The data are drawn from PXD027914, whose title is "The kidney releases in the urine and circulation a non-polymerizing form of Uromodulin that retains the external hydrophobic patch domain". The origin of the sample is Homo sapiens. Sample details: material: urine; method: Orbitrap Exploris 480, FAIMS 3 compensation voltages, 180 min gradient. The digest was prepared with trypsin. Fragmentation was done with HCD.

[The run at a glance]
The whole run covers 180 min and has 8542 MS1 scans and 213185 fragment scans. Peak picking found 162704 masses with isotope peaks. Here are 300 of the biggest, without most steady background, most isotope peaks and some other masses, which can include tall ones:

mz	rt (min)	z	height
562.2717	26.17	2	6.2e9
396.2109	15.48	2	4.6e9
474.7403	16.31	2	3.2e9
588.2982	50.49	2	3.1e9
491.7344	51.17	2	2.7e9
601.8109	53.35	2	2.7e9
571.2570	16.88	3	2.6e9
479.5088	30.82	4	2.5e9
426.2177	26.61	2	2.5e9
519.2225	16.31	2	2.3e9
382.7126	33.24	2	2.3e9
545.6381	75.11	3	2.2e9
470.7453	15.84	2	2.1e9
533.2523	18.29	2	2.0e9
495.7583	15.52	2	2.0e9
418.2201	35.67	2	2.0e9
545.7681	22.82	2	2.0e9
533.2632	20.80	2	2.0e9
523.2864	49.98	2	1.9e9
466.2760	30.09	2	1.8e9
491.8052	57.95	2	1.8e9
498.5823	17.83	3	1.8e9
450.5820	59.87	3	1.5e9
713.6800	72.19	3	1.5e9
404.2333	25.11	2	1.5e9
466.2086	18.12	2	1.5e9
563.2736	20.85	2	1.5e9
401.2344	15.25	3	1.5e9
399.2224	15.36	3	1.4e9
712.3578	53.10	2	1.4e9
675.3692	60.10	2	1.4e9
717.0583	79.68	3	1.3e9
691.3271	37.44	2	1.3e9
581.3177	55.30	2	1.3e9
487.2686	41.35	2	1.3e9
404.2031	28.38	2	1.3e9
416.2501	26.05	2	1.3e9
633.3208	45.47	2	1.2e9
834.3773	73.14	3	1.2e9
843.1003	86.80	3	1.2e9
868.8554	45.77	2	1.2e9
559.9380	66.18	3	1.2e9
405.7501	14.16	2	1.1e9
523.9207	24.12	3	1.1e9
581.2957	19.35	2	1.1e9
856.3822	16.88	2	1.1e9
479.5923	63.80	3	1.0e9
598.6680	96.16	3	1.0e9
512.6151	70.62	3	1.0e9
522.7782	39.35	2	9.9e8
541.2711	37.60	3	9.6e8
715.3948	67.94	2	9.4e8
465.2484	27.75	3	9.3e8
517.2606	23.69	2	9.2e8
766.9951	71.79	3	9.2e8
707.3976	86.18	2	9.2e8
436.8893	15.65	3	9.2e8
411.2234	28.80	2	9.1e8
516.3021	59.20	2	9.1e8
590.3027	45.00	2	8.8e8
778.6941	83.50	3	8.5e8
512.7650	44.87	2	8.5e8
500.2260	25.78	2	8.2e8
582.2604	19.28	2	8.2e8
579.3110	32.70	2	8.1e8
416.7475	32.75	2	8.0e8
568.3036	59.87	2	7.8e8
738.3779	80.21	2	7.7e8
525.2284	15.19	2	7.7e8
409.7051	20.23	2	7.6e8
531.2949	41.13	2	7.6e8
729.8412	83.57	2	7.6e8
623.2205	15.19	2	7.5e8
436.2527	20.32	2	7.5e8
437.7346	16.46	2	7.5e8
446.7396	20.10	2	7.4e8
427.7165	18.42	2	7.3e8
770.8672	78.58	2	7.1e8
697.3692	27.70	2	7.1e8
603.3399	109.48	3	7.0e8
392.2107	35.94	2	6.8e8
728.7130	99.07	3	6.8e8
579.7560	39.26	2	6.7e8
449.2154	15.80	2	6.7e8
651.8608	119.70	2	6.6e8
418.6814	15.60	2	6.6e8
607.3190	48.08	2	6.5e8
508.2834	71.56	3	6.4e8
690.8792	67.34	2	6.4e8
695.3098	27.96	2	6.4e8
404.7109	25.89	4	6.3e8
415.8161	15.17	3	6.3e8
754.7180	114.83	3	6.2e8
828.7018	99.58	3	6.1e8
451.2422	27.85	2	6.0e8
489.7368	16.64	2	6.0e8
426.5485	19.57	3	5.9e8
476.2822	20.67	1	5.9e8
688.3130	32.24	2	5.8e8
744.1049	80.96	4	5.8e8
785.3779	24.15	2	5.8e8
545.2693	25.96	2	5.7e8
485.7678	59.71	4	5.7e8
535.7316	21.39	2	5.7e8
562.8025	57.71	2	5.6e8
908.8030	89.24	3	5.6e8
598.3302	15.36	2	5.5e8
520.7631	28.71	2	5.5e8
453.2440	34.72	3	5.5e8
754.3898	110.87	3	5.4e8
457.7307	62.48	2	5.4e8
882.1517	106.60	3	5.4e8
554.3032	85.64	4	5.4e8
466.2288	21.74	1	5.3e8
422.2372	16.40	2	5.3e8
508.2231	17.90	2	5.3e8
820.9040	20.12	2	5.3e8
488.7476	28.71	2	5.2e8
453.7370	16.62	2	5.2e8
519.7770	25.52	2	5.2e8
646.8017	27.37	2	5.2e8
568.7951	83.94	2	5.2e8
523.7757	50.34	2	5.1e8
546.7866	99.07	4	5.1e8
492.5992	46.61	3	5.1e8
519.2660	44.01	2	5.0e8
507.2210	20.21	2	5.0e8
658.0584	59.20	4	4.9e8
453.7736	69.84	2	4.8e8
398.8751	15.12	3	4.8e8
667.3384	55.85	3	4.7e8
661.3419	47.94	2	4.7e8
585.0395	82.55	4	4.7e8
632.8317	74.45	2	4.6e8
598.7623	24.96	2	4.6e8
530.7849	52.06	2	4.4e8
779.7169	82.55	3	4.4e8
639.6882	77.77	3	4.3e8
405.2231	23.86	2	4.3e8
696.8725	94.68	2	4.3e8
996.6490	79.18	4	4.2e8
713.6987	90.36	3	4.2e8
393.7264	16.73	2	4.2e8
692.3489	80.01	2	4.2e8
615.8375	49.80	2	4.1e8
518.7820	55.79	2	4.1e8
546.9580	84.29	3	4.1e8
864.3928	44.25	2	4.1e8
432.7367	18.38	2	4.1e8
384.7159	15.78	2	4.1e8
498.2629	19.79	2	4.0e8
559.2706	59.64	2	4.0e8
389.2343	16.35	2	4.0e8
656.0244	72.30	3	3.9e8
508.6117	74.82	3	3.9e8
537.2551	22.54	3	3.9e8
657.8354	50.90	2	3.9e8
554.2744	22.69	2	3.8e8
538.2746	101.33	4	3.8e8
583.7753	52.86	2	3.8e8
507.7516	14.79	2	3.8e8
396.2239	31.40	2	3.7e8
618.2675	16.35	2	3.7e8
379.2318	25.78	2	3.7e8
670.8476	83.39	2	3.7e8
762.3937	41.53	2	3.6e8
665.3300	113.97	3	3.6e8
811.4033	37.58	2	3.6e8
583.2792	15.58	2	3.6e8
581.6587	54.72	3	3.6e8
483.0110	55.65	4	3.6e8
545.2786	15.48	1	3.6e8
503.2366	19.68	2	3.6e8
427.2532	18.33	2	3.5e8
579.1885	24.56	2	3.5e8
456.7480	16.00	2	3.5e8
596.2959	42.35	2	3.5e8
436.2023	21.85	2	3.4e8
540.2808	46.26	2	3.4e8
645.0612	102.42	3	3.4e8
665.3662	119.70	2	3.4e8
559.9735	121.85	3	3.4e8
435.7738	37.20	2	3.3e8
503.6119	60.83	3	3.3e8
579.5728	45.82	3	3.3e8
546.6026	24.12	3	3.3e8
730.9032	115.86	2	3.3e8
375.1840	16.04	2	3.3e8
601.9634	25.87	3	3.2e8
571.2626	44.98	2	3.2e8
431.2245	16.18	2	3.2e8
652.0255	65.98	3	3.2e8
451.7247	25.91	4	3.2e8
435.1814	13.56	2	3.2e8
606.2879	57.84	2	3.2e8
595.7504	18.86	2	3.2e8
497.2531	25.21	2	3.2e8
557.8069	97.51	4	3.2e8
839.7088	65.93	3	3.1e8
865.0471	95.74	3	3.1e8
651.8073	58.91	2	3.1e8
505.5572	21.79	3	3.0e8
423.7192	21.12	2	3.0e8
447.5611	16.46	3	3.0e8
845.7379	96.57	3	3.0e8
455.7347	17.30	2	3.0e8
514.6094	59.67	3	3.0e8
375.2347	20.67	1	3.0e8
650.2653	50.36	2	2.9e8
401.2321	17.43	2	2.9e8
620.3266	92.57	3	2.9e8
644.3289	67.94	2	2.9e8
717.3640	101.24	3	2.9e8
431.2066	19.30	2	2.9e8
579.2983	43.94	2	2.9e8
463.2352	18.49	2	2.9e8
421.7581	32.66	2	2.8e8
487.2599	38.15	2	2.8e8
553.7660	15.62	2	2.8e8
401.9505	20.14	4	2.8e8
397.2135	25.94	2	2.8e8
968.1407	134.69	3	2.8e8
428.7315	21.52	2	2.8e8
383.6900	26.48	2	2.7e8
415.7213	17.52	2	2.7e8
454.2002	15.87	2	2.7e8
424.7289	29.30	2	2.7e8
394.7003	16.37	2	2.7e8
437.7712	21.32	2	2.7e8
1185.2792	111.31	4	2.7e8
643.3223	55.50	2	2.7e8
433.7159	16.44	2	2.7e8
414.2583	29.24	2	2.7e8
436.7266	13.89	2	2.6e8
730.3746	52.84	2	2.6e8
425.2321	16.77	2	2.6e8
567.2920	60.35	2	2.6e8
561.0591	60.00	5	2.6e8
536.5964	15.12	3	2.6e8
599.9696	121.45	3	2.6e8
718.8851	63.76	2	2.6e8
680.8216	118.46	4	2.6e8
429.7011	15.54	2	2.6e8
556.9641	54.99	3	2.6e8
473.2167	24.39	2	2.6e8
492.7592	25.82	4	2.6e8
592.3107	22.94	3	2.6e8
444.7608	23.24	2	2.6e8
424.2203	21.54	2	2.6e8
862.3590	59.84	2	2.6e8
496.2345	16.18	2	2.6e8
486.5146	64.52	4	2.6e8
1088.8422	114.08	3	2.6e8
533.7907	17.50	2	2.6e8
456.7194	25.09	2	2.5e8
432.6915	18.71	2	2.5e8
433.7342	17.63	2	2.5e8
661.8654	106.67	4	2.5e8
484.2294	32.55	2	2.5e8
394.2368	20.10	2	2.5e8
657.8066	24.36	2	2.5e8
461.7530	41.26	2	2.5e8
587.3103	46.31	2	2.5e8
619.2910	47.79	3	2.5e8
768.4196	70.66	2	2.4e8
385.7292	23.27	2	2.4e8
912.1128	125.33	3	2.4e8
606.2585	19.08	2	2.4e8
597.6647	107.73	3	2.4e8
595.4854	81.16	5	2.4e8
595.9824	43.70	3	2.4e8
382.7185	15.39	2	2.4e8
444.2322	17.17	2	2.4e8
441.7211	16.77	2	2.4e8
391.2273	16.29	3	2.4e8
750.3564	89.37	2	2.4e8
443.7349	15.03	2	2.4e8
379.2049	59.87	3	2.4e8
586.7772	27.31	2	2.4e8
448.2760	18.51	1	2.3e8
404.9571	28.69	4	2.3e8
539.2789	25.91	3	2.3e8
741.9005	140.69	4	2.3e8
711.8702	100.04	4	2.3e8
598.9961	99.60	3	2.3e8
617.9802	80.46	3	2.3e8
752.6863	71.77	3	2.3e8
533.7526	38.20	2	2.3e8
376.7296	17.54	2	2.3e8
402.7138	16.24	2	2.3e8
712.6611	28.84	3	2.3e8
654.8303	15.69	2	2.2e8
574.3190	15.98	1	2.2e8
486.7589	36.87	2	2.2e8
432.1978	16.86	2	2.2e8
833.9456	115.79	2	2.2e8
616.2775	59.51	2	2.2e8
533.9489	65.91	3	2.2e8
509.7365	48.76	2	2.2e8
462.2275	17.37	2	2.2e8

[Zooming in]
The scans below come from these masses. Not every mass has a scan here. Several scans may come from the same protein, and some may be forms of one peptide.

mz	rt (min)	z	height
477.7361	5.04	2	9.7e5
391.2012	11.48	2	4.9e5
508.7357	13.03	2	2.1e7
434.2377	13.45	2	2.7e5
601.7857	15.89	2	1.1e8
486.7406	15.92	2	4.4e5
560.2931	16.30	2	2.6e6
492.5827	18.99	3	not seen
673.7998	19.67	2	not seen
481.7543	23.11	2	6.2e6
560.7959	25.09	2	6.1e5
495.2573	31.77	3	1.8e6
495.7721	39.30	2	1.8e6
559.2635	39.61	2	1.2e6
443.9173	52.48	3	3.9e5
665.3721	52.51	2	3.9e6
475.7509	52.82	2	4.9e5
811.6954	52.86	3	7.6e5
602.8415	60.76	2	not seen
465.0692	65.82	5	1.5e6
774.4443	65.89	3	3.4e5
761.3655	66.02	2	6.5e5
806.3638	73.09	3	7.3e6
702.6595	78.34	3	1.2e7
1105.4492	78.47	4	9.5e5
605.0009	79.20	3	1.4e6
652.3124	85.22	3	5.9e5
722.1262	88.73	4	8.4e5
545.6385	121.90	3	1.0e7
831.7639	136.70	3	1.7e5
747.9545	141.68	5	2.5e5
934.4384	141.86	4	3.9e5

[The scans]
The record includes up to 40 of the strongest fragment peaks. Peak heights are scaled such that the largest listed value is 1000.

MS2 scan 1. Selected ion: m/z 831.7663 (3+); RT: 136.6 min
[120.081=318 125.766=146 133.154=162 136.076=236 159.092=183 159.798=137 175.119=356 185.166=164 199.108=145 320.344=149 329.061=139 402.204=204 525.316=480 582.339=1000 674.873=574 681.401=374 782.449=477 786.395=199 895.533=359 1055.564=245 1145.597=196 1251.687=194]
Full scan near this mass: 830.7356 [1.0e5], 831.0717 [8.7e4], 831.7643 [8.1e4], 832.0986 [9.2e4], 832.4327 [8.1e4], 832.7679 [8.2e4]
Proposed peptide: TSGGVLWDLESPPVC[Carbamidomethyl]LTVGPGPVR
Reliability: 90%
Not ruled out: n/a
Source protein: Rho guanine nucleotide exchange factor 10-like protein (ARHGEF10L, Q9HCE6)
Assignments: 159.092 is imm. W, 175.119 is y1+, 402.204 is b5+, 525.316 is y5+, 582.339 is y6+, 674.873 is y13++, 681.401 is y7+, 782.449 is y8+, 895.533 is y9+, 1055.564 is y10+, 1251.687 is y12+

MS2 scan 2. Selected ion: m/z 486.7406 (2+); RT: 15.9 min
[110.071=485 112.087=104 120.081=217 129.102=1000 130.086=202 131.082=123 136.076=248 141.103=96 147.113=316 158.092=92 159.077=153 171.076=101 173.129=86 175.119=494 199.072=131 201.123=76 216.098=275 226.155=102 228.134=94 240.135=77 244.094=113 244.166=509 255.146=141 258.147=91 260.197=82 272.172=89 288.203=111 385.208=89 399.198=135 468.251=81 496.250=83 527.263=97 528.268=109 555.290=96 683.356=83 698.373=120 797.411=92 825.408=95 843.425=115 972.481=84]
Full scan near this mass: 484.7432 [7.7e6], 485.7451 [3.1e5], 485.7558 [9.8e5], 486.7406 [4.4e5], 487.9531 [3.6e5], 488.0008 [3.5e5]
Proposed peptide: EETTSHLR
Reliability: 90%
Not ruled out: n/a
Source protein: Isoform LMW of Kininogen-1 (KNG1, P01042-2) (or a close relative)
Assignments: 110.071 is imm. H, 112.087 is imm. R-NH3, 158.092 is y1-NH3+, 175.119 is y1+, 288.203 is y2+, 825.408 is y7-H2O+, 843.425 is y7+, 972.481 is prec+

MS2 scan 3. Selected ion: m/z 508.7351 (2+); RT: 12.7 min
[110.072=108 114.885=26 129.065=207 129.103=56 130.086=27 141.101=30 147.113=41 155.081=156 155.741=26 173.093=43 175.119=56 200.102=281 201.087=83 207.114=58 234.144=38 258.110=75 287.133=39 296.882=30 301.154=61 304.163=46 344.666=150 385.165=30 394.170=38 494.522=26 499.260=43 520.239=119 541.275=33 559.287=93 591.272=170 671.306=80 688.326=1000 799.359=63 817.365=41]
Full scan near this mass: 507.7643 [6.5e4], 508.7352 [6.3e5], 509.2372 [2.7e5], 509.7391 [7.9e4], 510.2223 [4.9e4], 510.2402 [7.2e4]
Proposed peptide: AGAEPASERE
Reliability: 99%
Not ruled out: n/a
Source protein: Isoform LMW of Kininogen-1 (KNG1, P01042-2) (or a close relative)
Assignments: 129.065 is b2+, 173.093 is internal-AE-CO, 200.102 is b3+, 201.087 is internal-AE, 258.110 is internal-GAE, 287.133 is y2-NH3+, 304.163 is y2+, 344.666 is y6++, 520.239 is y4+, 541.275 is internal-PASER, 591.272 is y5+, 671.306 is y6-NH3+, 688.326 is y6+, 799.359 is y7-H2O+, 817.365 is y7+

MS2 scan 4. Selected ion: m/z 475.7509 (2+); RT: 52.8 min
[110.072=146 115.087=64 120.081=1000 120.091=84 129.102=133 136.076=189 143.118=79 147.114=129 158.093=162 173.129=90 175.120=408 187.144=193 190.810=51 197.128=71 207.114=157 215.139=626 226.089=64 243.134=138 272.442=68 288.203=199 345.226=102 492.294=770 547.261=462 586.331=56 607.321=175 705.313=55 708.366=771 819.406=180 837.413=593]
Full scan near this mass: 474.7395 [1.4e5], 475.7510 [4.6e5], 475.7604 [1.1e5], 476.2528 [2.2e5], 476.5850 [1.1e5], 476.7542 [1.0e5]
Proposed peptide: IETDFGLR
Reliability: 99%
Not ruled out: n/a
Source protein: IgGFc-binding protein (FCGBP, Q9Y6R7)
Assignments: 120.081 is imm. F, 158.093 is y1-NH3+, 175.120 is y1+, 215.139 is a2+, 243.134 is b2+, 288.203 is y2+, 345.226 is y3+, 492.294 is y4+, 607.321 is y5+, 708.366 is y6+, 819.406 is y7-H2O+, 837.413 is y7+

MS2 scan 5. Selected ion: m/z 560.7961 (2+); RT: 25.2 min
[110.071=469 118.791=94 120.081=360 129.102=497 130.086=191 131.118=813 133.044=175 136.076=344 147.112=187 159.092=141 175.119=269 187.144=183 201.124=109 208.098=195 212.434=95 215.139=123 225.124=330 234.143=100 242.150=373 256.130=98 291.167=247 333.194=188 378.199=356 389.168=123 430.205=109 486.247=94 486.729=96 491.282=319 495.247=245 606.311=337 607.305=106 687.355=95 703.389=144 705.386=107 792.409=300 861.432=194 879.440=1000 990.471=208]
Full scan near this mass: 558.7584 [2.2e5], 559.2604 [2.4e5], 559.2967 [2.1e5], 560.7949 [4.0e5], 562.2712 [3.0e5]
Proposed peptide: LQSSVDLSGSK
Reliability: 99%
Not ruled out: n/a
Source protein: IgGFc-binding protein (FCGBP, Q9Y6R7)
Assignments: 129.102 is y1-H2O+, 130.086 is y1-NH3+, 147.112 is y1+, 201.124 is internal-LS, 225.124 is b2-NH3+, 234.143 is y2+, 242.150 is b2+, 291.167 is y3+, 378.199 is y4+, 389.168 is internal-SSVD, 491.282 is y5+, 495.247 is y10-H2O++, 606.311 is y6+, 705.386 is y7+, 792.409 is y8+, 861.432 is y9-H2O+, 879.440 is y9+, 990.471 is y10-NH3+

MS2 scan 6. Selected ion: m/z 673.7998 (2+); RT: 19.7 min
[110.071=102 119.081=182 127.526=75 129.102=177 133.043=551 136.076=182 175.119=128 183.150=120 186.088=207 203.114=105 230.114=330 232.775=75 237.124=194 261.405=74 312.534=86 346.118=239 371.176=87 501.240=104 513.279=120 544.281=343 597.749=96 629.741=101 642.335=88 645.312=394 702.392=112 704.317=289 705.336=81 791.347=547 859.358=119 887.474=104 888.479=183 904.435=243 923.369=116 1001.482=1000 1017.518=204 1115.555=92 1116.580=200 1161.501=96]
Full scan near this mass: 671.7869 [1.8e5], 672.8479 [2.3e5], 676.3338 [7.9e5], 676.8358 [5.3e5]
Proposed peptide: ANC[Carbamidomethyl]PLSC[Carbamidomethyl]PANSR
Reliability: 99%
Not ruled out: n/a
Source protein: IgGFc-binding protein (FCGBP, Q9Y6R7)
Assignments: 133.043 is imm. C(cam), 175.119 is y1+, 186.088 is b2+, 346.118 is b3+, 371.176 is internal-C[Carbamidomethyl]PL, 501.240 is y9++, 544.281 is y5+, 704.317 is y6+, 791.347 is y7+, 904.435 is y8+, 1001.482 is y9+, 1161.501 is y10+

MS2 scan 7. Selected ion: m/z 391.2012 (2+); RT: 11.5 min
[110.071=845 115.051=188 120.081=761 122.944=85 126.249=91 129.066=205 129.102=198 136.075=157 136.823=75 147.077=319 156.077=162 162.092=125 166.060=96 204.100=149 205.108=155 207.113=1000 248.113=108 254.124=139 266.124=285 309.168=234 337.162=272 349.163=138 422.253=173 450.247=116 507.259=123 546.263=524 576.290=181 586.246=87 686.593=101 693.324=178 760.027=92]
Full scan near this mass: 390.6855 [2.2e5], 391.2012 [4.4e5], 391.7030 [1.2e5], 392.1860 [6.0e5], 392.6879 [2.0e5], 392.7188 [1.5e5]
Proposed peptide: AGAHLQGGA
Reliability: 98%
Not ruled out: n/a
Source protein: Glyceraldehyde-3-phosphate dehydrogenase (GAPDH, P04406)
Assignments: 110.071 is imm. H, 129.066 is b2+, 147.077 is y2+, 204.100 is y3+, 266.124 is internal-GAH, 309.168 is a4+, 337.162 is b4+, 422.253 is a5+, 450.247 is b5+

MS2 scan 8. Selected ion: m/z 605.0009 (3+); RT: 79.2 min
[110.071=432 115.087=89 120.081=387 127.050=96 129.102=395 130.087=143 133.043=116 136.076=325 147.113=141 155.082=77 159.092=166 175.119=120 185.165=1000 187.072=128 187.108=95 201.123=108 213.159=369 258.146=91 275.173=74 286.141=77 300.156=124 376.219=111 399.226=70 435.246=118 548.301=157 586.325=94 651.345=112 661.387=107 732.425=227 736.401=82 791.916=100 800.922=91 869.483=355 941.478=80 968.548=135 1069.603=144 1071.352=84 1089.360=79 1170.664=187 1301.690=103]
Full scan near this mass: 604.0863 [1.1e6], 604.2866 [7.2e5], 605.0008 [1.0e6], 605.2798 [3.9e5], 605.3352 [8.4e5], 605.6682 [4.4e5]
Proposed peptide: IVEGLMTTVHAITATQK
Reliability: 99%
Not ruled out: n/a
Source protein: Glyceraldehyde-3-phosphate dehydrogenase (GAPDH, P04406)
Assignments: 110.071 is imm. H, 129.102 is y1-H2O+, 130.087 is y1-NH3+, 147.113 is y1+, 185.165 is a2+, 187.072 is internal-EG, 201.123 is internal-TV, 213.159 is b2+, 258.146 is y2-NH3+, 275.173 is y2+, 286.141 is internal-VEG, 300.156 is internal-EGL, 376.219 is y3+, 399.226 is b4+, 435.246 is y8++, 548.301 is y5+, 651.345 is y12++, 661.387 is y6+, 732.425 is y7+, 736.401 is y14++, 791.916 is y15-H2O++, 800.922 is y15++, 869.483 is y8+, 968.548 is y9+, 1069.603 is y10+, 1301.690 is y12+

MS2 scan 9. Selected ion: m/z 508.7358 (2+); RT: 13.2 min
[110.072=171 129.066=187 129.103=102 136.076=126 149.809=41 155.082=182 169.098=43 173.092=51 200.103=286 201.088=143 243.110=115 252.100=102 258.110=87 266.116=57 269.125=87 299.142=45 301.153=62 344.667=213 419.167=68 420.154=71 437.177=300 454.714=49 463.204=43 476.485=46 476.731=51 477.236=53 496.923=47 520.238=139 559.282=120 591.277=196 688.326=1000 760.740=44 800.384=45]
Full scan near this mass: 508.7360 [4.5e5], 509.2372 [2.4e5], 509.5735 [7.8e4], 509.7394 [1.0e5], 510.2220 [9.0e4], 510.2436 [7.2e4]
Same precursor as scan 3. Recurring here: that scan's b2+, b3+, y4+, y5+, y6+ and y6++.
Proposed peptide: AGAEPASERE
Reliability: 99%
Not ruled out: n/a
Source protein: Isoform LMW of Kininogen-1 (KNG1, P01042-2) (or a close relative)
Assignments: 129.066 is b2+, 169.098 is internal-PA, 173.092 is internal-AE-CO, 200.103 is b3+, 201.088 is internal-AE, 258.110 is internal-GAE, 344.667 is y6++, 520.238 is y4+, 591.277 is y5+, 688.326 is y6+

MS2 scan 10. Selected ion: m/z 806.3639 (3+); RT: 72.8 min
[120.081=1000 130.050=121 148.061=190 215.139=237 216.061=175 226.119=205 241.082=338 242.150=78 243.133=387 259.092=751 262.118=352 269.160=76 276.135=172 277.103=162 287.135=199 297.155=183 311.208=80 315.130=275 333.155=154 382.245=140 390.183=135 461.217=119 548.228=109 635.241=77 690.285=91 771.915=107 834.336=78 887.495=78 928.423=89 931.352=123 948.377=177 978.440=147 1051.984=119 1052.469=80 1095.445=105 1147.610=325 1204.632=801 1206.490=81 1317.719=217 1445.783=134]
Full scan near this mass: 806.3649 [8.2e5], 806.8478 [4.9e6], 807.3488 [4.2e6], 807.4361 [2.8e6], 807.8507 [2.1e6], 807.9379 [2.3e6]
Proposed peptide: [Carbamyl]-GDVFTC[Carbamidomethyl]SVMHEALHNHYTQK
Reliability: 35%
Not ruled out: n/a
Assignments: 120.081 is imm. F, 216.061 is b2+, 287.135 is a3+, 315.130 is b3+, 978.440 is y16++, 1051.984 is y17++

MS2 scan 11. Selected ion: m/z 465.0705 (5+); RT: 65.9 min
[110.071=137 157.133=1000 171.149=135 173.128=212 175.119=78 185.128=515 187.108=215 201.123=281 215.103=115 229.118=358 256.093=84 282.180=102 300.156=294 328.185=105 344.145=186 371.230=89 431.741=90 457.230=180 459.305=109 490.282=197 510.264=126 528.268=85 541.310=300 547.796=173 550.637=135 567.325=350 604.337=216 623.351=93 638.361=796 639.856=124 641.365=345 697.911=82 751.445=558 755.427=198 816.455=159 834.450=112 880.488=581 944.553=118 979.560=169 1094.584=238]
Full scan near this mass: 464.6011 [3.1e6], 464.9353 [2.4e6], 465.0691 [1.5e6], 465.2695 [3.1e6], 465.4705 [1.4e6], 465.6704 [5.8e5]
Proposed peptide: VVTVAALGTN[Deamidated]ISIHKDEIGKVR
Reliability: 90%
Not ruled out: n/a
Source protein: IgGFc-binding protein (FCGBP, Q9Y6R7)
Assignments: 110.071 is imm. H, 171.149 is a2+, 175.119 is y1+, 282.180 is b3-H2O+, 459.305 is y4+, 541.310 is y9++, 641.365 is y11++, 697.911 is y12++, 755.427 is y13++, 816.455 is y7+, 944.553 is y8+

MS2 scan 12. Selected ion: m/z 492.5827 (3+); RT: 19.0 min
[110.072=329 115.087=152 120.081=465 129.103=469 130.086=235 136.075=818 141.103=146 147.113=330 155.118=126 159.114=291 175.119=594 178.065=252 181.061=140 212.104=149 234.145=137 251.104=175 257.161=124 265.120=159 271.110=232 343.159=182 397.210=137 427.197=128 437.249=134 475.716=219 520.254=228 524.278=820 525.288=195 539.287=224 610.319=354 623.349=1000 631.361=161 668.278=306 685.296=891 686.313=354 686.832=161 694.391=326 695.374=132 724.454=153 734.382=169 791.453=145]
Proposed peptide: N[Deamidated]QNRGNPAVSYVR
Reliability: 45%
Not ruled out: NQN[Deamidated]RGNPAVSYVR 20%; NQNRGN[Deamidated]PAVSYVR 20%; NQ[Deamidated]NRGNPAVSYVR 10%
Source protein: IgGFc-binding protein (FCGBP, Q9Y6R7)
Assignments (best match): 136.075 is imm. Y, 175.119 is y1+, 212.104 is internal-NP, 251.104 is internal-SY, 257.161 is y2-NH3+, 343.159 is b6++, 427.197 is b8++, 437.249 is y3+, 520.254 is b10++, 524.278 is y4+, 623.349 is y5+, 668.278 is b6-NH3+, 685.296 is b6+, 694.391 is y6+, 791.453 is y7+

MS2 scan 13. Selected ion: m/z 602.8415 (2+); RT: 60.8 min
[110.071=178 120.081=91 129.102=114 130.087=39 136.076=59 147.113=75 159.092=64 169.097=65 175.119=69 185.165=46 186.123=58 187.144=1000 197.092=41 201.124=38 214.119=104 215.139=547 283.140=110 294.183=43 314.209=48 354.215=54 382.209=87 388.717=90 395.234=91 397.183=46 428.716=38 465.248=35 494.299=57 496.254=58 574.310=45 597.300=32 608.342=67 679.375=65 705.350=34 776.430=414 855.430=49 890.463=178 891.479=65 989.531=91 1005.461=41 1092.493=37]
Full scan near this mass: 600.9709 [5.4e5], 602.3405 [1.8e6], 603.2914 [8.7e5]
Proposed peptide: no peptide assigned

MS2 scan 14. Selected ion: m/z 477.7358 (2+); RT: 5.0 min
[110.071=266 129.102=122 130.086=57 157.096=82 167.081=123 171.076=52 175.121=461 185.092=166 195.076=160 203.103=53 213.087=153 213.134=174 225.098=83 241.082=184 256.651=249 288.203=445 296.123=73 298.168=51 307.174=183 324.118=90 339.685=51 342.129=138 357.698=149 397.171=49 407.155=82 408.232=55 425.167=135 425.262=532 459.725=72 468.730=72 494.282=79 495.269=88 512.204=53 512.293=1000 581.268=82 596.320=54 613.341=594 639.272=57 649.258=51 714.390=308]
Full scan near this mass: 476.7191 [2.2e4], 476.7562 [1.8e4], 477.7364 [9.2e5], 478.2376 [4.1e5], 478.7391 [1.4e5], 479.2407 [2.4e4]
Proposed peptide: EE[Dehydrated]TTSHLR
Reliability: 45%
Not ruled out: E[Dehydrated]ETTSHLR 45%
Source protein: Isoform LMW of Kininogen-1 (KNG1, P01042-2) (or a close relative)
Assignments (best match): 110.071 is imm. H, 175.121 is y1+, 185.092 is internal-TT-H2O, 203.103 is internal-TT, 213.087 is a2+, 225.098 is internal-SH, 241.082 is b2+, 256.651 is y4++, 288.203 is y2+, 298.168 is y5-H2O++, 307.174 is y5++, 324.118 is b3-H2O+, 342.129 is b3+, 357.698 is y6++, 408.232 is y3-NH3+, 425.167 is b4-H2O+, 425.262 is y3+, 468.730 is prec-H2O++, 494.282 is y4-H2O+, 495.269 is y4-NH3+, 512.293 is y4+, 596.320 is y5-NH3+, 613.341 is y5+, 649.258 is b6-H2O+, 714.390 is y6+

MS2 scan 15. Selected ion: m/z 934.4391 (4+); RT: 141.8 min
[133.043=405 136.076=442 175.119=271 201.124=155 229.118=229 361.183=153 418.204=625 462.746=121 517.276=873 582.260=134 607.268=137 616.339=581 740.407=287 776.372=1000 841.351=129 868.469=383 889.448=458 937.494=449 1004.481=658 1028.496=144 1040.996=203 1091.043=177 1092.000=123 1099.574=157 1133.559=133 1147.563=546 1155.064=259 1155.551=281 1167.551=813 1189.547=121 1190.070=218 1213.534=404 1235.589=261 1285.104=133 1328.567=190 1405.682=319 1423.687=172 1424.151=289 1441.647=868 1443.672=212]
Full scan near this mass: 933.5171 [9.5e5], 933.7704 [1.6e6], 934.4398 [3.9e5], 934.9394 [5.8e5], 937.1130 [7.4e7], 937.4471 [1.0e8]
Proposed peptide: LDGPFAVC[Carbamidomethyl]HDTLDPRPFLEQC[Carbamidomethyl]VYDLC[Carbamidomethyl]VVGGER
Reliability: 90%
Not ruled out: n/a
Source protein: IgGFc-binding protein (FCGBP, Q9Y6R7)
Assignments: 133.043 is imm. C(cam), 136.076 is imm. Y, 175.119 is y1+, 201.124 is a2+, 229.118 is b2+, 361.183 is y3+, 418.204 is y4+, 517.276 is y5+, 607.268 is b11++, 616.339 is y6+, 740.407 is internal-PRPFLE, 776.372 is y7+, 889.448 is y8+, 1004.481 is y9+, 1091.043 is b19++, 1147.563 is y19++, 1155.064 is b20++, 1167.551 is y10+, 1213.534 is b11+, 1441.647 is b13+

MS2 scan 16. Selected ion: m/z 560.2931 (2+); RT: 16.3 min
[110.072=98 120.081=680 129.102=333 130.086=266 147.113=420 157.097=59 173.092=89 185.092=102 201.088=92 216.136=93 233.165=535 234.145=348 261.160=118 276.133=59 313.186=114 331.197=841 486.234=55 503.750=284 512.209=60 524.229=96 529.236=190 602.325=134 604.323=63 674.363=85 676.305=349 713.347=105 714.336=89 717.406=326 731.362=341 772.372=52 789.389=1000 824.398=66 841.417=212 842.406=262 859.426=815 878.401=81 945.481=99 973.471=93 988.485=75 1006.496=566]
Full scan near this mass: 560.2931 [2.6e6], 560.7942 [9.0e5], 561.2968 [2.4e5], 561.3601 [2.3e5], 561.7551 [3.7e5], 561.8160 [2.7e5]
Proposed peptide: IFQERDPSK
Reliability: 99%
Not ruled out: n/a
Source protein: Glyceraldehyde-3-phosphate dehydrogenase (GAPDH, P04406)
Assignments: 120.081 is imm. F, 129.102 is y1-H2O+, 130.086 is y1-NH3+, 147.113 is y1+, 157.097 is internal-PS-CO, 185.092 is internal-PS, 216.136 is y2-H2O+, 233.165 is a2+, 234.145 is y2+, 261.160 is b2+, 276.133 is internal-FQ, 313.186 is y3-H2O+, 331.197 is y3+, 503.750 is y8++, 529.236 is internal-QERD, 602.325 is y5+, 674.363 is b5+, 714.336 is y6-NH3+, 731.362 is y6+, 789.389 is b6+, 841.417 is y7-H2O+, 842.406 is y7-NH3+, 859.426 is y7+, 945.481 is a8+, 973.471 is b8+, 988.485 is y8-H2O+, 1006.496 is y8+

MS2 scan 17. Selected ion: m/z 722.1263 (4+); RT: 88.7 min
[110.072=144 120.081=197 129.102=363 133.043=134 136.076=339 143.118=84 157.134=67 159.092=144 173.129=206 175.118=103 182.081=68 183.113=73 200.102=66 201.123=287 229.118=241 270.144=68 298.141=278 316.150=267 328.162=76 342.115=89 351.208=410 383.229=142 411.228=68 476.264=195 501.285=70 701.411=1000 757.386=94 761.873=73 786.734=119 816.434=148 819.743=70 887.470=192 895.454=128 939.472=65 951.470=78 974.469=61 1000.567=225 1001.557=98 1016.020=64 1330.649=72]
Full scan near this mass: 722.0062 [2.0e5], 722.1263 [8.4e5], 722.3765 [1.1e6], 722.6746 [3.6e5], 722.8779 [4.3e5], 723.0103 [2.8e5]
Proposed peptide: LDSLVAQQLQSKN[Deamidated]EC[Carbamidomethyl]GILADPKGPFR
Reliability: 80%
Not ruled out: n/a
Source protein: IgGFc-binding protein (FCGBP, Q9Y6R7), if the peptide is right
Assignments: 120.081 is imm. F, 133.043 is imm. C(cam), 175.118 is y1+, 200.102 is internal-AQ, 201.123 is a2+, 229.118 is b2+, 298.141 is b3-H2O+, 316.150 is b3+, 328.162 is internal-AQQ, 351.208 is y6++, 411.228 is b4-H2O+, 476.264 is y4+, 701.411 is y6+, 786.734 is y21+++, 816.434 is y7+, 819.743 is y22+++, 887.470 is y8+, 895.454 is y16++, 1000.567 is y9+, 1016.020 is y18++

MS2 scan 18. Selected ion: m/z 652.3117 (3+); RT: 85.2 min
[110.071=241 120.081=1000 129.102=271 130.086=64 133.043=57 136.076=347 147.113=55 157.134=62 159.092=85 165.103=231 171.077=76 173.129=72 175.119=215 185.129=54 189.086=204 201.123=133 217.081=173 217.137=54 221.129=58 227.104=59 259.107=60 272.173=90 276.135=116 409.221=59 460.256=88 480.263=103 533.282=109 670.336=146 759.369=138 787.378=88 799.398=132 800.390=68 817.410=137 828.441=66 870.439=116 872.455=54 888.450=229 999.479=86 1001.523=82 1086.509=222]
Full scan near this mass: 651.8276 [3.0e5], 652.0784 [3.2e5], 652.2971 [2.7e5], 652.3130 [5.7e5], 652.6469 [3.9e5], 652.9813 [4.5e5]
Proposed peptide: FQTGFSGNDIAFHFNPR
Reliability: 99%
Not ruled out: n/a
Source protein: Galectin-9 (LGALS9, O00182) (or a close relative)
Assignments: 110.071 is imm. H, 120.081 is imm. F, 157.134 is internal-IA-CO, 175.119 is y1+, 185.129 is internal-IA, 259.107 is b2-NH3+, 272.173 is y2+, 276.135 is b2+, 533.282 is y4+, 670.336 is y5+, 800.390 is y6-NH3+, 817.410 is y6+, 888.450 is y7+, 1001.523 is y8+

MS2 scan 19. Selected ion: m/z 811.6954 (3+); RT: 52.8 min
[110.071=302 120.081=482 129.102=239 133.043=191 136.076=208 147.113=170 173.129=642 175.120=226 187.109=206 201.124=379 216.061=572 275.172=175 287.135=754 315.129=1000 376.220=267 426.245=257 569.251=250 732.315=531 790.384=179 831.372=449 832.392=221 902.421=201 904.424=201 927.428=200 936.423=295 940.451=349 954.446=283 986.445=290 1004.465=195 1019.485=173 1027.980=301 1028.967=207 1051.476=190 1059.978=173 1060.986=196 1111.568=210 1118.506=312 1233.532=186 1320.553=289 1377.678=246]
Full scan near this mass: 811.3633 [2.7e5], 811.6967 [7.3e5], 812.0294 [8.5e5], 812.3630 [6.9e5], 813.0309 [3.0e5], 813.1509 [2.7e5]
Proposed peptide: [Carbamyl]-GDVFTC[Carbamidomethyl]SVM[Oxidation]HEALHNHYTQK
Reliability: 85%
Not ruled out: n/a
Assignments: 110.071 is imm. H, 120.081 is imm. F, 129.102 is y1-H2O+, 133.043 is imm. C(cam), 136.076 is imm. Y, 147.113 is y1+, 187.109 is internal-SV, 216.061 is b2+, 275.172 is y2+, 287.135 is a3+, 315.129 is b3+, 376.220 is y3+, 790.384 is y6+, 954.446 is y16-CH4SO++, 986.445 is y16++, 1027.980 is y17-CH4SO++, 1051.476 is y17-NH3++, 1059.978 is y17++, 1111.568 is y9+, 1377.678 is y11+

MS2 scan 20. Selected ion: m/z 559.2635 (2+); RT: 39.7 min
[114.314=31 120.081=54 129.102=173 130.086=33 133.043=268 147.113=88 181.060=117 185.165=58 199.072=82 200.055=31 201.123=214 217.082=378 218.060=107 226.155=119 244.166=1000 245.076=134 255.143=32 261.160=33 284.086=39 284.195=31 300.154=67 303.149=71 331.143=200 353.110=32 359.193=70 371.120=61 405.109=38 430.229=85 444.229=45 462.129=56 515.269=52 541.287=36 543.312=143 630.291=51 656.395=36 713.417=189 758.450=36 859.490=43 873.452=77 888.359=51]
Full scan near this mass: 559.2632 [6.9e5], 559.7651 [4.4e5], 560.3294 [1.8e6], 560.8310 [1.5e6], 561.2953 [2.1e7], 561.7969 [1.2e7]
Proposed peptide: N[Deamidated]EC[Carbamidomethyl]GILADPK
Reliability: 98%
Not ruled out: n/a
Source protein: IgGFc-binding protein (FCGBP, Q9Y6R7)
Assignments: 129.102 is y1-H2O+, 130.086 is y1-NH3+, 133.043 is imm. C(cam), 147.113 is y1+, 217.082 is a2+, 218.060 is internal-C[Carbamidomethyl]G, 226.155 is y2-H2O+, 244.166 is y2+, 245.076 is b2+, 284.195 is internal-GIL, 300.154 is internal-LAD, 331.143 is internal-C[Carbamidomethyl]GI, 359.193 is y3+, 405.109 is b3+, 430.229 is y4+, 444.229 is internal-C[Carbamidomethyl]GIL, 462.129 is b4+, 543.312 is y5+, 656.395 is y6+, 713.417 is y7+, 873.452 is y8+

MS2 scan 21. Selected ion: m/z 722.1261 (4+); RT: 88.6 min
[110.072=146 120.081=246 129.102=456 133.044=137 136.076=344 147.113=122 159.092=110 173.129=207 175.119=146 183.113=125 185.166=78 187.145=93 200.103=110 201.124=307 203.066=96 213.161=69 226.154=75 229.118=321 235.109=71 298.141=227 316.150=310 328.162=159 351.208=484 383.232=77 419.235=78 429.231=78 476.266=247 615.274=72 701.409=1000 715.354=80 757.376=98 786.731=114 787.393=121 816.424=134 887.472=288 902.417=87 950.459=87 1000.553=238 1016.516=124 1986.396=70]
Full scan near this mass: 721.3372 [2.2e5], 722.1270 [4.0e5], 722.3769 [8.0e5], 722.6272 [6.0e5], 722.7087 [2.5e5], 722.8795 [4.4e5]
Proposed peptide: LDSLVAQQ[Deamidated]LQSKNEC[Carbamidomethyl]GILADPKGPFR
Reliability: 30%
Not ruled out: LDSLVAQ[Deamidated]QLQSKNEC[Carbamidomethyl]GILADPKGPFR 30%; LDSLVAQQLQ[Deamidated]SKNEC[Carbamidomethyl]GILADPKGPFR 25%; LDSLVAQQLQSKN[Deamidated]EC[Carbamidomethyl]GILADPKGPFR 5%
Source protein: IgGFc-binding protein (FCGBP, Q9Y6R7)
Assignments (best match): 120.081 is imm. F, 133.044 is imm. C(cam), 175.119 is y1+, 185.166 is internal-LV-CO, 200.103 is internal-AQ, 201.124 is a2+, 203.066 is internal-DS, 213.161 is internal-LV, 226.154 is internal-PK, 229.118 is b2+, 298.141 is b3-H2O+, 316.150 is b3+, 351.208 is y6++, 419.235 is y3+, 429.231 is b4+, 476.266 is y4+, 701.409 is y6+, 786.731 is y21+++, 787.393 is y14++, 816.424 is y7+, 887.472 is y8+, 950.459 is y17-NH3++, 1000.553 is y9+

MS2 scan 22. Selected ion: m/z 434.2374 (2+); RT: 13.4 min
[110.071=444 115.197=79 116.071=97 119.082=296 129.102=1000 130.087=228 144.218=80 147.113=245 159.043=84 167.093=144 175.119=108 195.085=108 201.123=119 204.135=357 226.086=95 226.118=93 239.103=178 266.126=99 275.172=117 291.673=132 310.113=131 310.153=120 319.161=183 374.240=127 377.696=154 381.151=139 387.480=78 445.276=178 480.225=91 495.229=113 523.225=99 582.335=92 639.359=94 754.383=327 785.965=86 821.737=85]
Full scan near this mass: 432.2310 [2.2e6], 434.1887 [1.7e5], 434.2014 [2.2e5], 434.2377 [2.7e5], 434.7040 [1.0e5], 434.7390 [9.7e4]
Proposed peptide: IDGHAVGAK
Reliability: 99%
Not ruled out: n/a
Source protein: IgGFc-binding protein (FCGBP, Q9Y6R7)
Assignments: 110.071 is imm. H, 129.102 is y1-H2O+, 130.087 is y1-NH3+, 147.113 is y1+, 201.123 is a2+, 266.126 is internal-GHA, 275.172 is y3+, 291.673 is y6++, 310.113 is internal-DGH, 374.240 is y4+, 377.696 is y8++, 381.151 is internal-DGHA, 445.276 is y5+, 582.335 is y6+, 639.359 is y7+, 754.383 is y8+

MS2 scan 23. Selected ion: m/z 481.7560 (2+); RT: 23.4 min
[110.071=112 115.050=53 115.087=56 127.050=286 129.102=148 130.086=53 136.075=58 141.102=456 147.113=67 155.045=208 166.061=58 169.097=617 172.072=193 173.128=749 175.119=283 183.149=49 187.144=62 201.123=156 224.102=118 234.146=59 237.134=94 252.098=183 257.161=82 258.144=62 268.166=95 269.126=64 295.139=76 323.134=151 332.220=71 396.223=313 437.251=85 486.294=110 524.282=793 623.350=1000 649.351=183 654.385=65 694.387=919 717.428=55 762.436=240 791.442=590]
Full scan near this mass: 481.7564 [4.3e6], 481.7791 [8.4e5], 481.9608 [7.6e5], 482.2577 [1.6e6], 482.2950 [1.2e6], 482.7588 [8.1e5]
Proposed peptide: GNPAVSYVR
Reliability: 99%
Not ruled out: n/a
Source protein: IgGFc-binding protein (FCGBP, Q9Y6R7)
Assignments: 136.075 is imm. Y, 141.102 is internal-PA-CO, 155.045 is b2-NH3+, 169.097 is internal-PA, 172.072 is b2+, 175.119 is y1+, 252.098 is b3-NH3+, 257.161 is y2-NH3+, 258.144 is internal-AVS, 268.166 is internal-PAV, 269.126 is b3+, 323.134 is b4-NH3+, 396.223 is y7++, 437.251 is y3+, 524.282 is y4+, 623.350 is y5+, 694.387 is y6+, 791.442 is y7+

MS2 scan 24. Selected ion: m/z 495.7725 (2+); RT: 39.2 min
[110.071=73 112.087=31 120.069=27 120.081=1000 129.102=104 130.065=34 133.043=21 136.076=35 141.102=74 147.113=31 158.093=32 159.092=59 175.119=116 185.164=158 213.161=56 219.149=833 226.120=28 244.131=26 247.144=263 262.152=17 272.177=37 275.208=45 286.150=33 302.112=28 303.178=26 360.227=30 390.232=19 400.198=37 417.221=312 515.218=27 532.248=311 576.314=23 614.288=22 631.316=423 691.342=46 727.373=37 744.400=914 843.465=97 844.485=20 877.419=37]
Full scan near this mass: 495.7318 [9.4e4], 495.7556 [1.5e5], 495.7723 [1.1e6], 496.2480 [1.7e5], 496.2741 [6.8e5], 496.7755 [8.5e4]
Proposed peptide: FVLVDNQR
Reliability: 99%
Not ruled out: n/a
Source protein: IgGFc-binding protein (FCGBP, Q9Y6R7)
Assignments: 112.087 is imm. R-NH3, 120.081 is imm. F, 158.093 is y1-NH3+, 175.119 is y1+, 185.164 is internal-VL-CO, 213.161 is internal-VL, 219.149 is a2+, 247.144 is b2+, 286.150 is y2-NH3+, 303.178 is y2+, 360.227 is b3+, 400.198 is y3-NH3+, 417.221 is y3+, 515.218 is y4-NH3+, 532.248 is y4+, 614.288 is y5-NH3+, 631.316 is y5+, 727.373 is y6-NH3+, 744.400 is y6+, 843.465 is y7+

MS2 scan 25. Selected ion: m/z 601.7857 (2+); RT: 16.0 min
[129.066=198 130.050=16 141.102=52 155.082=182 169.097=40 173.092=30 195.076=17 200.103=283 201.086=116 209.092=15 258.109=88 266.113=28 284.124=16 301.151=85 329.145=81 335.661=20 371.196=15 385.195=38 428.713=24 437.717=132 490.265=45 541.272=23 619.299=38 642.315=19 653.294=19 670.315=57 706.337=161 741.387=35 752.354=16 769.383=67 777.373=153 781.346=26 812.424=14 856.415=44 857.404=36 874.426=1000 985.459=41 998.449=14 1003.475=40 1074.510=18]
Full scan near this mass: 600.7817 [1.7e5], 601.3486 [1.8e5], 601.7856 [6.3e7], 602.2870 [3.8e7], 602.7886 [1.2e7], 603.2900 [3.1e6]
Relative to scan 9, the neutral mass is about 186.10 Da heavier. The peaks in common include scan 9's b2+ and b3+. Moved by the same mass, divided by the ion's charge: that scan's y4+ to 706.337 (y6+ here), y5+ to 777.373 (y7+ here), y6+ to 874.426 (y8+ here), y6++ to 437.717 (y8++ here).
Proposed peptide: AGAEPASEREVS
Reliability: 99%
Not ruled out: n/a
Source protein: Isoform LMW of Kininogen-1 (KNG1, P01042-2) (or a close relative)
Assignments: 129.066 is b2+, 141.102 is internal-PA-CO, 169.097 is internal-PA, 173.092 is internal-AE-CO, 200.103 is b3+, 201.086 is internal-AE, 258.109 is internal-GAE, 301.151 is a4+, 329.145 is b4+, 428.713 is y8-H2O++, 437.717 is y8++, 490.265 is y4+, 541.272 is internal-PASER, 619.299 is y5+, 670.315 is internal-PASERE, 706.337 is y6+, 777.373 is y7+, 856.415 is y8-H2O+, 857.404 is y8-NH3+, 874.426 is y8+, 985.459 is y9-H2O+, 998.449 is b10+, 1003.475 is y9+, 1074.510 is y10+

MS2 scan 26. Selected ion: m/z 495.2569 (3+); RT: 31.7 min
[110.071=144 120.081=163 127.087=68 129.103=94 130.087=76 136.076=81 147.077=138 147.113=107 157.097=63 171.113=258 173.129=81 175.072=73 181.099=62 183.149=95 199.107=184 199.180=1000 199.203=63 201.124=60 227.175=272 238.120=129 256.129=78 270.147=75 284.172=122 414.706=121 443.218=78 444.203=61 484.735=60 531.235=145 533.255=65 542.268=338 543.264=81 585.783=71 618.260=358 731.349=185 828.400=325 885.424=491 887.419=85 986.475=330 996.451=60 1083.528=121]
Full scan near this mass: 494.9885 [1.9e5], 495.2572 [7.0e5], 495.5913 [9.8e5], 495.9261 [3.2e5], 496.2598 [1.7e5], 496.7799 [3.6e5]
Proposed peptide: LLSSPTGPLSSC[Carbamidomethyl]HK
Reliability: 99%
Not ruled out: n/a
Source protein: IgGFc-binding protein (FCGBP, Q9Y6R7)
Assignments: 110.071 is imm. H, 129.103 is y1-H2O+, 130.087 is y1-NH3+, 147.077 is internal-SS-CO, 147.113 is y1+, 171.113 is internal-PT-CO, 173.129 is internal-LS-CO, 175.072 is internal-SS, 181.099 is internal-PT-H2O, 199.107 is internal-PT, 199.180 is a2+, 201.124 is internal-LS, 227.175 is b2+, 238.120 is internal-PTG-H2O, 256.129 is internal-PTG, 284.172 is y2+, 414.706 is y7++, 443.218 is y8++, 444.203 is y3+, 484.735 is y9-H2O++, 531.235 is y4+, 533.255 is y10-H2O++, 542.268 is y10++, 585.783 is y11++, 618.260 is y5+, 731.349 is y6+, 828.400 is y7+, 885.424 is y8+, 986.475 is y9+, 1083.528 is y10+

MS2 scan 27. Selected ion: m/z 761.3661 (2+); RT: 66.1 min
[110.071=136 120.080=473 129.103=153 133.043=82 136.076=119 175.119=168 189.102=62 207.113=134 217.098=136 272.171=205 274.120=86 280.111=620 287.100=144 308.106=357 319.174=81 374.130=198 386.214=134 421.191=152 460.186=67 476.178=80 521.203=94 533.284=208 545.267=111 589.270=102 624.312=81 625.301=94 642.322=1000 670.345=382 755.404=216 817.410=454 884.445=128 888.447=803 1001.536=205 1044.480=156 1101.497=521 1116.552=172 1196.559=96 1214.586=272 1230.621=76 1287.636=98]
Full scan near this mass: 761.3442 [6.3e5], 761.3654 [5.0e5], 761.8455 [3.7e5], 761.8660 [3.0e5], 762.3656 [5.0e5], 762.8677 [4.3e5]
Compared with scan 18, the neutral mass is about 433.20 Da lighter. The peaks in common include that scan's y1+, y2+, y4+, y5+, y6+, y7+ and y8+.
Proposed peptide: FSGNDIAFHFNPR
Reliability: 99%
Not ruled out: n/a
Source protein: Galectin-9 (LGALS9, O00182) (or a close relative)
Assignments: 110.071 is imm. H, 120.080 is imm. F, 175.119 is y1+, 207.113 is a2+, 217.098 is b2-H2O+, 272.171 is y2+, 274.120 is b3-H2O+, 287.100 is internal-GND, 374.130 is internal-SGND, 386.214 is y3+, 521.203 is b5+, 533.284 is y4+, 670.345 is y5+, 817.410 is y6+, 888.447 is y7+, 1001.536 is y8+, 1116.552 is y9+, 1230.621 is y10+, 1287.636 is y11+

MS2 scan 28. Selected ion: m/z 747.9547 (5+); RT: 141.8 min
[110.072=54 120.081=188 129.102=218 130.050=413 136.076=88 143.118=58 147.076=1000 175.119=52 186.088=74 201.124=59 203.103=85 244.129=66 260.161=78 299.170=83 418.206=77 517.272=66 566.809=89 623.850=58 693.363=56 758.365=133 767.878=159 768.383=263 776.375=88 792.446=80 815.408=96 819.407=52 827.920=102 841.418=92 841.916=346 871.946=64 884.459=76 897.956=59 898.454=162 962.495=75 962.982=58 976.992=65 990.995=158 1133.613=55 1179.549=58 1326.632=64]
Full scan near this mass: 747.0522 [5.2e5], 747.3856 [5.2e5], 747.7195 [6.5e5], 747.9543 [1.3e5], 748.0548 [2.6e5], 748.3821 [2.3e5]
Proposed peptide: LDGPFAVC[Carbamidomethyl]HDTLDPRPFLEQC[Carbamidomethyl]VYDLC[Carbamidomethyl]VVGGER picked at isotope +1
Reliability: 60%
Not ruled out: n/a
Source protein: IgGFc-binding protein (FCGBP, Q9Y6R7), if the peptide is right
Assignments: 110.072 is imm. H, 120.081 is imm. F, 136.076 is imm. Y, 175.119 is y1+, 201.124 is a2+, 418.206 is y4+, 517.272 is y5+, 758.365 is y7-H2O+, 776.375 is y7+, 841.418 is y21+++, 1326.632 is b12+

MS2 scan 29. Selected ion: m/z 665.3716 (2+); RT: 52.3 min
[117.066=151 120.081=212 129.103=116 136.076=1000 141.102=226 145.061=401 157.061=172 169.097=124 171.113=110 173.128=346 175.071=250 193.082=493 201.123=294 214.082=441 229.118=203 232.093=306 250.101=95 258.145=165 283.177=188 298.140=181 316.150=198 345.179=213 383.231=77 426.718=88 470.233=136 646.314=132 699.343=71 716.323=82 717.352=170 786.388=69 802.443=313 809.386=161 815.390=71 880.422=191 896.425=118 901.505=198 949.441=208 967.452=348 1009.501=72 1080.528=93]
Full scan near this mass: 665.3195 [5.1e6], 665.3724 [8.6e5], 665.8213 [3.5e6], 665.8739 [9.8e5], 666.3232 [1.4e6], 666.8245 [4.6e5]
Proposed peptide: LDSLVAQQLQSK
Reliability: 90%
Not ruled out: n/a
Source protein: IgGFc-binding protein (FCGBP, Q9Y6R7)
Assignments: 129.103 is y1-H2O+, 201.123 is a2+, 229.118 is b2+, 298.140 is b3-H2O+, 316.150 is b3+, 345.179 is y3-NH3+, 802.443 is y7+, 901.505 is y8+

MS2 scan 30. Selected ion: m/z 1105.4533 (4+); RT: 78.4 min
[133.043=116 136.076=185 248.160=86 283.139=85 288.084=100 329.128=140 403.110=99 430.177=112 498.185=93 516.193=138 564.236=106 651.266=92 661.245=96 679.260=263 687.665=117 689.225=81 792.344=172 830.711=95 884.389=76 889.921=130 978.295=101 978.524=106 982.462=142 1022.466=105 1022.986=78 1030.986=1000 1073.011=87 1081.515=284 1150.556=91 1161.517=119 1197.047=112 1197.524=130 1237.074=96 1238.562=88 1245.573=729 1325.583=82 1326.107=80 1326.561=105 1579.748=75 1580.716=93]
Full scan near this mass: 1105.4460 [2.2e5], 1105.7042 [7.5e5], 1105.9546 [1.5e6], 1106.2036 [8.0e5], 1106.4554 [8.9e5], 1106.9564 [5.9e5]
Proposed peptide: LDDGDYLC[Carbamidomethyl]EDGC[Carbamidomethyl]QNNC[Carbamidomethyl]PAC[Carbamidomethyl]TPGQAQHYEGDRLC[Carbamidomethyl]GMLTK
Reliability: 90%
Not ruled out: n/a
Source protein: IgGFc-binding protein (FCGBP, Q9Y6R7)
Assignments: 133.043 is imm. C(cam), 136.076 is imm. Y, 248.160 is y2+, 283.139 is internal-PGQ, 288.084 is internal-DDG, 329.128 is internal-C[Carbamidomethyl]PA, 403.110 is internal-DDGD, 430.177 is internal-PAC[Carbamidomethyl]T, 498.185 is b5-H2O+, 516.193 is b5+, 651.266 is a6+, 661.245 is b6-H2O+, 679.260 is b6+, 687.665 is y18+++, 792.344 is b7+, 830.711 is y22+++, 889.921 is y15++, 978.524 is y8+, 982.462 is y17++, 1022.466 is y18-NH3++, 1030.986 is y18++, 1073.011 is y19-NH3++, 1081.515 is y19++, 1150.556 is y10+, 1161.517 is y20++, 1197.047 is y21++, 1237.074 is y22-NH3++, 1245.573 is y22++, 1325.583 is y23++, 1579.748 is y13+

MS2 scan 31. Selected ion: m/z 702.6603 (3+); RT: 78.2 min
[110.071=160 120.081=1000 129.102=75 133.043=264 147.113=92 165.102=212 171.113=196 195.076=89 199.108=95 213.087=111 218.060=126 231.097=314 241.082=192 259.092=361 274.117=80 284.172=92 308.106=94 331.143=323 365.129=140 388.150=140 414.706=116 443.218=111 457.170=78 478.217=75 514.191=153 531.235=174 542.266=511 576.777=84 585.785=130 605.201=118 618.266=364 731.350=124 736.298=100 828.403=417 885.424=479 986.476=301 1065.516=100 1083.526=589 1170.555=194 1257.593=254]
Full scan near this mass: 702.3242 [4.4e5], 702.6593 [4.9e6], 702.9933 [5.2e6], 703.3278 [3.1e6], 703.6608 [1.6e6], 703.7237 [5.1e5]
Compared with scan 26, this peptide measures about 622.21 Da heavier. The peaks in common include that scan's y7+, y7++, y8+, y8++, y9+, y10+, y10++ and y11++.
Proposed peptide: EEFC[Carbamidomethyl]GLLSSPTGPLSSC[Carbamidomethyl]HK
Reliability: 99%
Not ruled out: n/a
Source protein: IgGFc-binding protein (FCGBP, Q9Y6R7)
Assignments: 110.071 is imm. H, 120.081 is imm. F, 129.102 is y1-H2O+, 133.043 is imm. C(cam), 147.113 is y1+, 171.113 is internal-GL, 199.108 is internal-PT, 218.060 is internal-C[Carbamidomethyl]G, 231.097 is a2+, 241.082 is b2-H2O+, 259.092 is b2+, 284.172 is y2+, 308.106 is internal-FC[Carbamidomethyl], 331.143 is internal-C[Carbamidomethyl]GL, 365.129 is internal-FC[Carbamidomethyl]G, 388.150 is b3-H2O+, 414.706 is y7++, 443.218 is y8++, 531.235 is y4+, 542.266 is y10++, 576.777 is y11-H2O++, 585.785 is y11++, 605.201 is b5-H2O+, 618.266 is y5+, 731.350 is y6+, 736.298 is b6+, 828.403 is y7+, 885.424 is y8+, 986.476 is y9+, 1065.516 is y10-H2O+, 1083.526 is y10+, 1170.555 is y11+, 1257.593 is y12+

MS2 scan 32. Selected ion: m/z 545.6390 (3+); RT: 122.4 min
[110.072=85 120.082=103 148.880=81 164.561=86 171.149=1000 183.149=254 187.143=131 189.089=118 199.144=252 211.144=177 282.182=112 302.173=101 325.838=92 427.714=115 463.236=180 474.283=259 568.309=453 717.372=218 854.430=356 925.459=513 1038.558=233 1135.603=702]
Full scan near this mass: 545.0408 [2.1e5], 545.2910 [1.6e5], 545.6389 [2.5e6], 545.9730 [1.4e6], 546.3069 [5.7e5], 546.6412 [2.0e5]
Proposed peptide: not identified

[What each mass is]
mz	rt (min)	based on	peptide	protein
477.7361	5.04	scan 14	EE[Dehydrated]TTSHLR (site uncertain)	KNG1 (or a close relative)
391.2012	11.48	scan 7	AGAHLQGGA	GAPDH
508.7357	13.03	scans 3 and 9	AGAEPASERE	KNG1 (or a close relative)
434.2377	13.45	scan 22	IDGHAVGAK	FCGBP
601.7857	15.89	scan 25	AGAEPASEREVS	KNG1 (or a close relative)
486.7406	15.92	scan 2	EETTSHLR	KNG1 (or a close relative)
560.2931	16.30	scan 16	IFQERDPSK	GAPDH
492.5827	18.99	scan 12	N[Deamidated]QNRGNPAVSYVR (site uncertain)	FCGBP
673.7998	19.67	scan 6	ANC[Carbamidomethyl]PLSC[Carbamidomethyl]PANSR	FCGBP
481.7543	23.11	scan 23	GNPAVSYVR	FCGBP
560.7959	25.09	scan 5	LQSSVDLSGSK	FCGBP
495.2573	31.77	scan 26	LLSSPTGPLSSC[Carbamidomethyl]HK	FCGBP
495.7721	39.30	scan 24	FVLVDNQR	FCGBP
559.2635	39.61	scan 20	N[Deamidated]EC[Carbamidomethyl]GILADPK	FCGBP
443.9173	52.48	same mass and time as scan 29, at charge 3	LDSLVAQQLQSK	FCGBP
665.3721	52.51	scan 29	LDSLVAQQLQSK	FCGBP
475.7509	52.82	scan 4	IETDFGLR	FCGBP
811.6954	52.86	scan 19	[Carbamyl]-GDVFTC[Carbamidomethyl]SVM[Oxidation]HEALHNHYTQK	-
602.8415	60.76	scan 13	unassigned	-
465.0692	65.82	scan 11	VVTVAALGTN[Deamidated]ISIHKDEIGKVR	FCGBP
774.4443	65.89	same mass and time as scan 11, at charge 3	VVTVAALGTN[Deamidated]ISIHKDEIGKVR	FCGBP
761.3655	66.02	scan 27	FSGNDIAFHFNPR	LGALS9 (or a close relative)
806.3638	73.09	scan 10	[Carbamyl]-GDVFTC[Carbamidomethyl]SVMHEALHNHYTQK (only a guess)	-
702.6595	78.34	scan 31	EEFC[Carbamidomethyl]GLLSSPTGPLSSC[Carbamidomethyl]HK	FCGBP
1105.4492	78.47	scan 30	LDDGDYLC[Carbamidomethyl]EDGC[Carbamidomethyl]QNNC[Carbamidomethyl]PAC[Carbamidomethyl]TPGQAQHYEGDRLC[Carbamidomethyl]GMLTK	FCGBP
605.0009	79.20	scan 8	IVEGLMTTVHAITATQK	GAPDH
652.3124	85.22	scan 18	FQTGFSGNDIAFHFNPR	LGALS9 (or a close relative)
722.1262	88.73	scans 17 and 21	LDSLVAQQLQSKN[Deamidated]EC[Carbamidomethyl]GILADPKGPFR (uncertain)	FCGBP, if the peptide is right
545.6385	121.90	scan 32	unassigned	-
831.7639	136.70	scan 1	TSGGVLWDLESPPVC[Carbamidomethyl]LTVGPGPVR	ARHGEF10L
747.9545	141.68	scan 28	LDGPFAVC[Carbamidomethyl]HDTLDPRPFLEQC[Carbamidomethyl]VYDLC[Carbamidomethyl]VVGGER picked at isotope +1 (uncertain)	FCGBP, if the peptide is right
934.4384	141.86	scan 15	LDGPFAVC[Carbamidomethyl]HDTLDPRPFLEQC[Carbamidomethyl]VYDLC[Carbamidomethyl]VVGGER	FCGBP

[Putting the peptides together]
- Scans 2, 3, 9, 14 and 25: 3 peptides of Isoform LMW of Kininogen-1 (KNG1, P01042-2). These scans cover residues 398-405 and 416-427 of its 427 residues. Each could also come from a close relative.
- Scans 4, 5, 6, 11, 12, 15, 20, 21, 22, 23, 24, 26, 29, 30 and 31: 15 peptides of IgGFc-binding protein (FCGBP, Q9Y6R7). These scans cover residues 203-213, 372-380, 549-556, 642-711, 739-750, 1051-1076, 1358-1365, 1458-1476 and 1721-1755 of its 5405 residues. Scans 17 and 28 may belong here too.
- Scans 7, 8 and 16: 3 peptides of Glyceraldehyde-3-phosphate dehydrogenase (GAPDH, P04406). These scans cover residues 76-84, 108-116 and 170-186 of its 335 residues.
- Scans 18 and 27: 2 peptides of Galectin-9 (LGALS9, O00182). These scans cover residues 49-65 of its 355 residues. Each could also come from a close relative.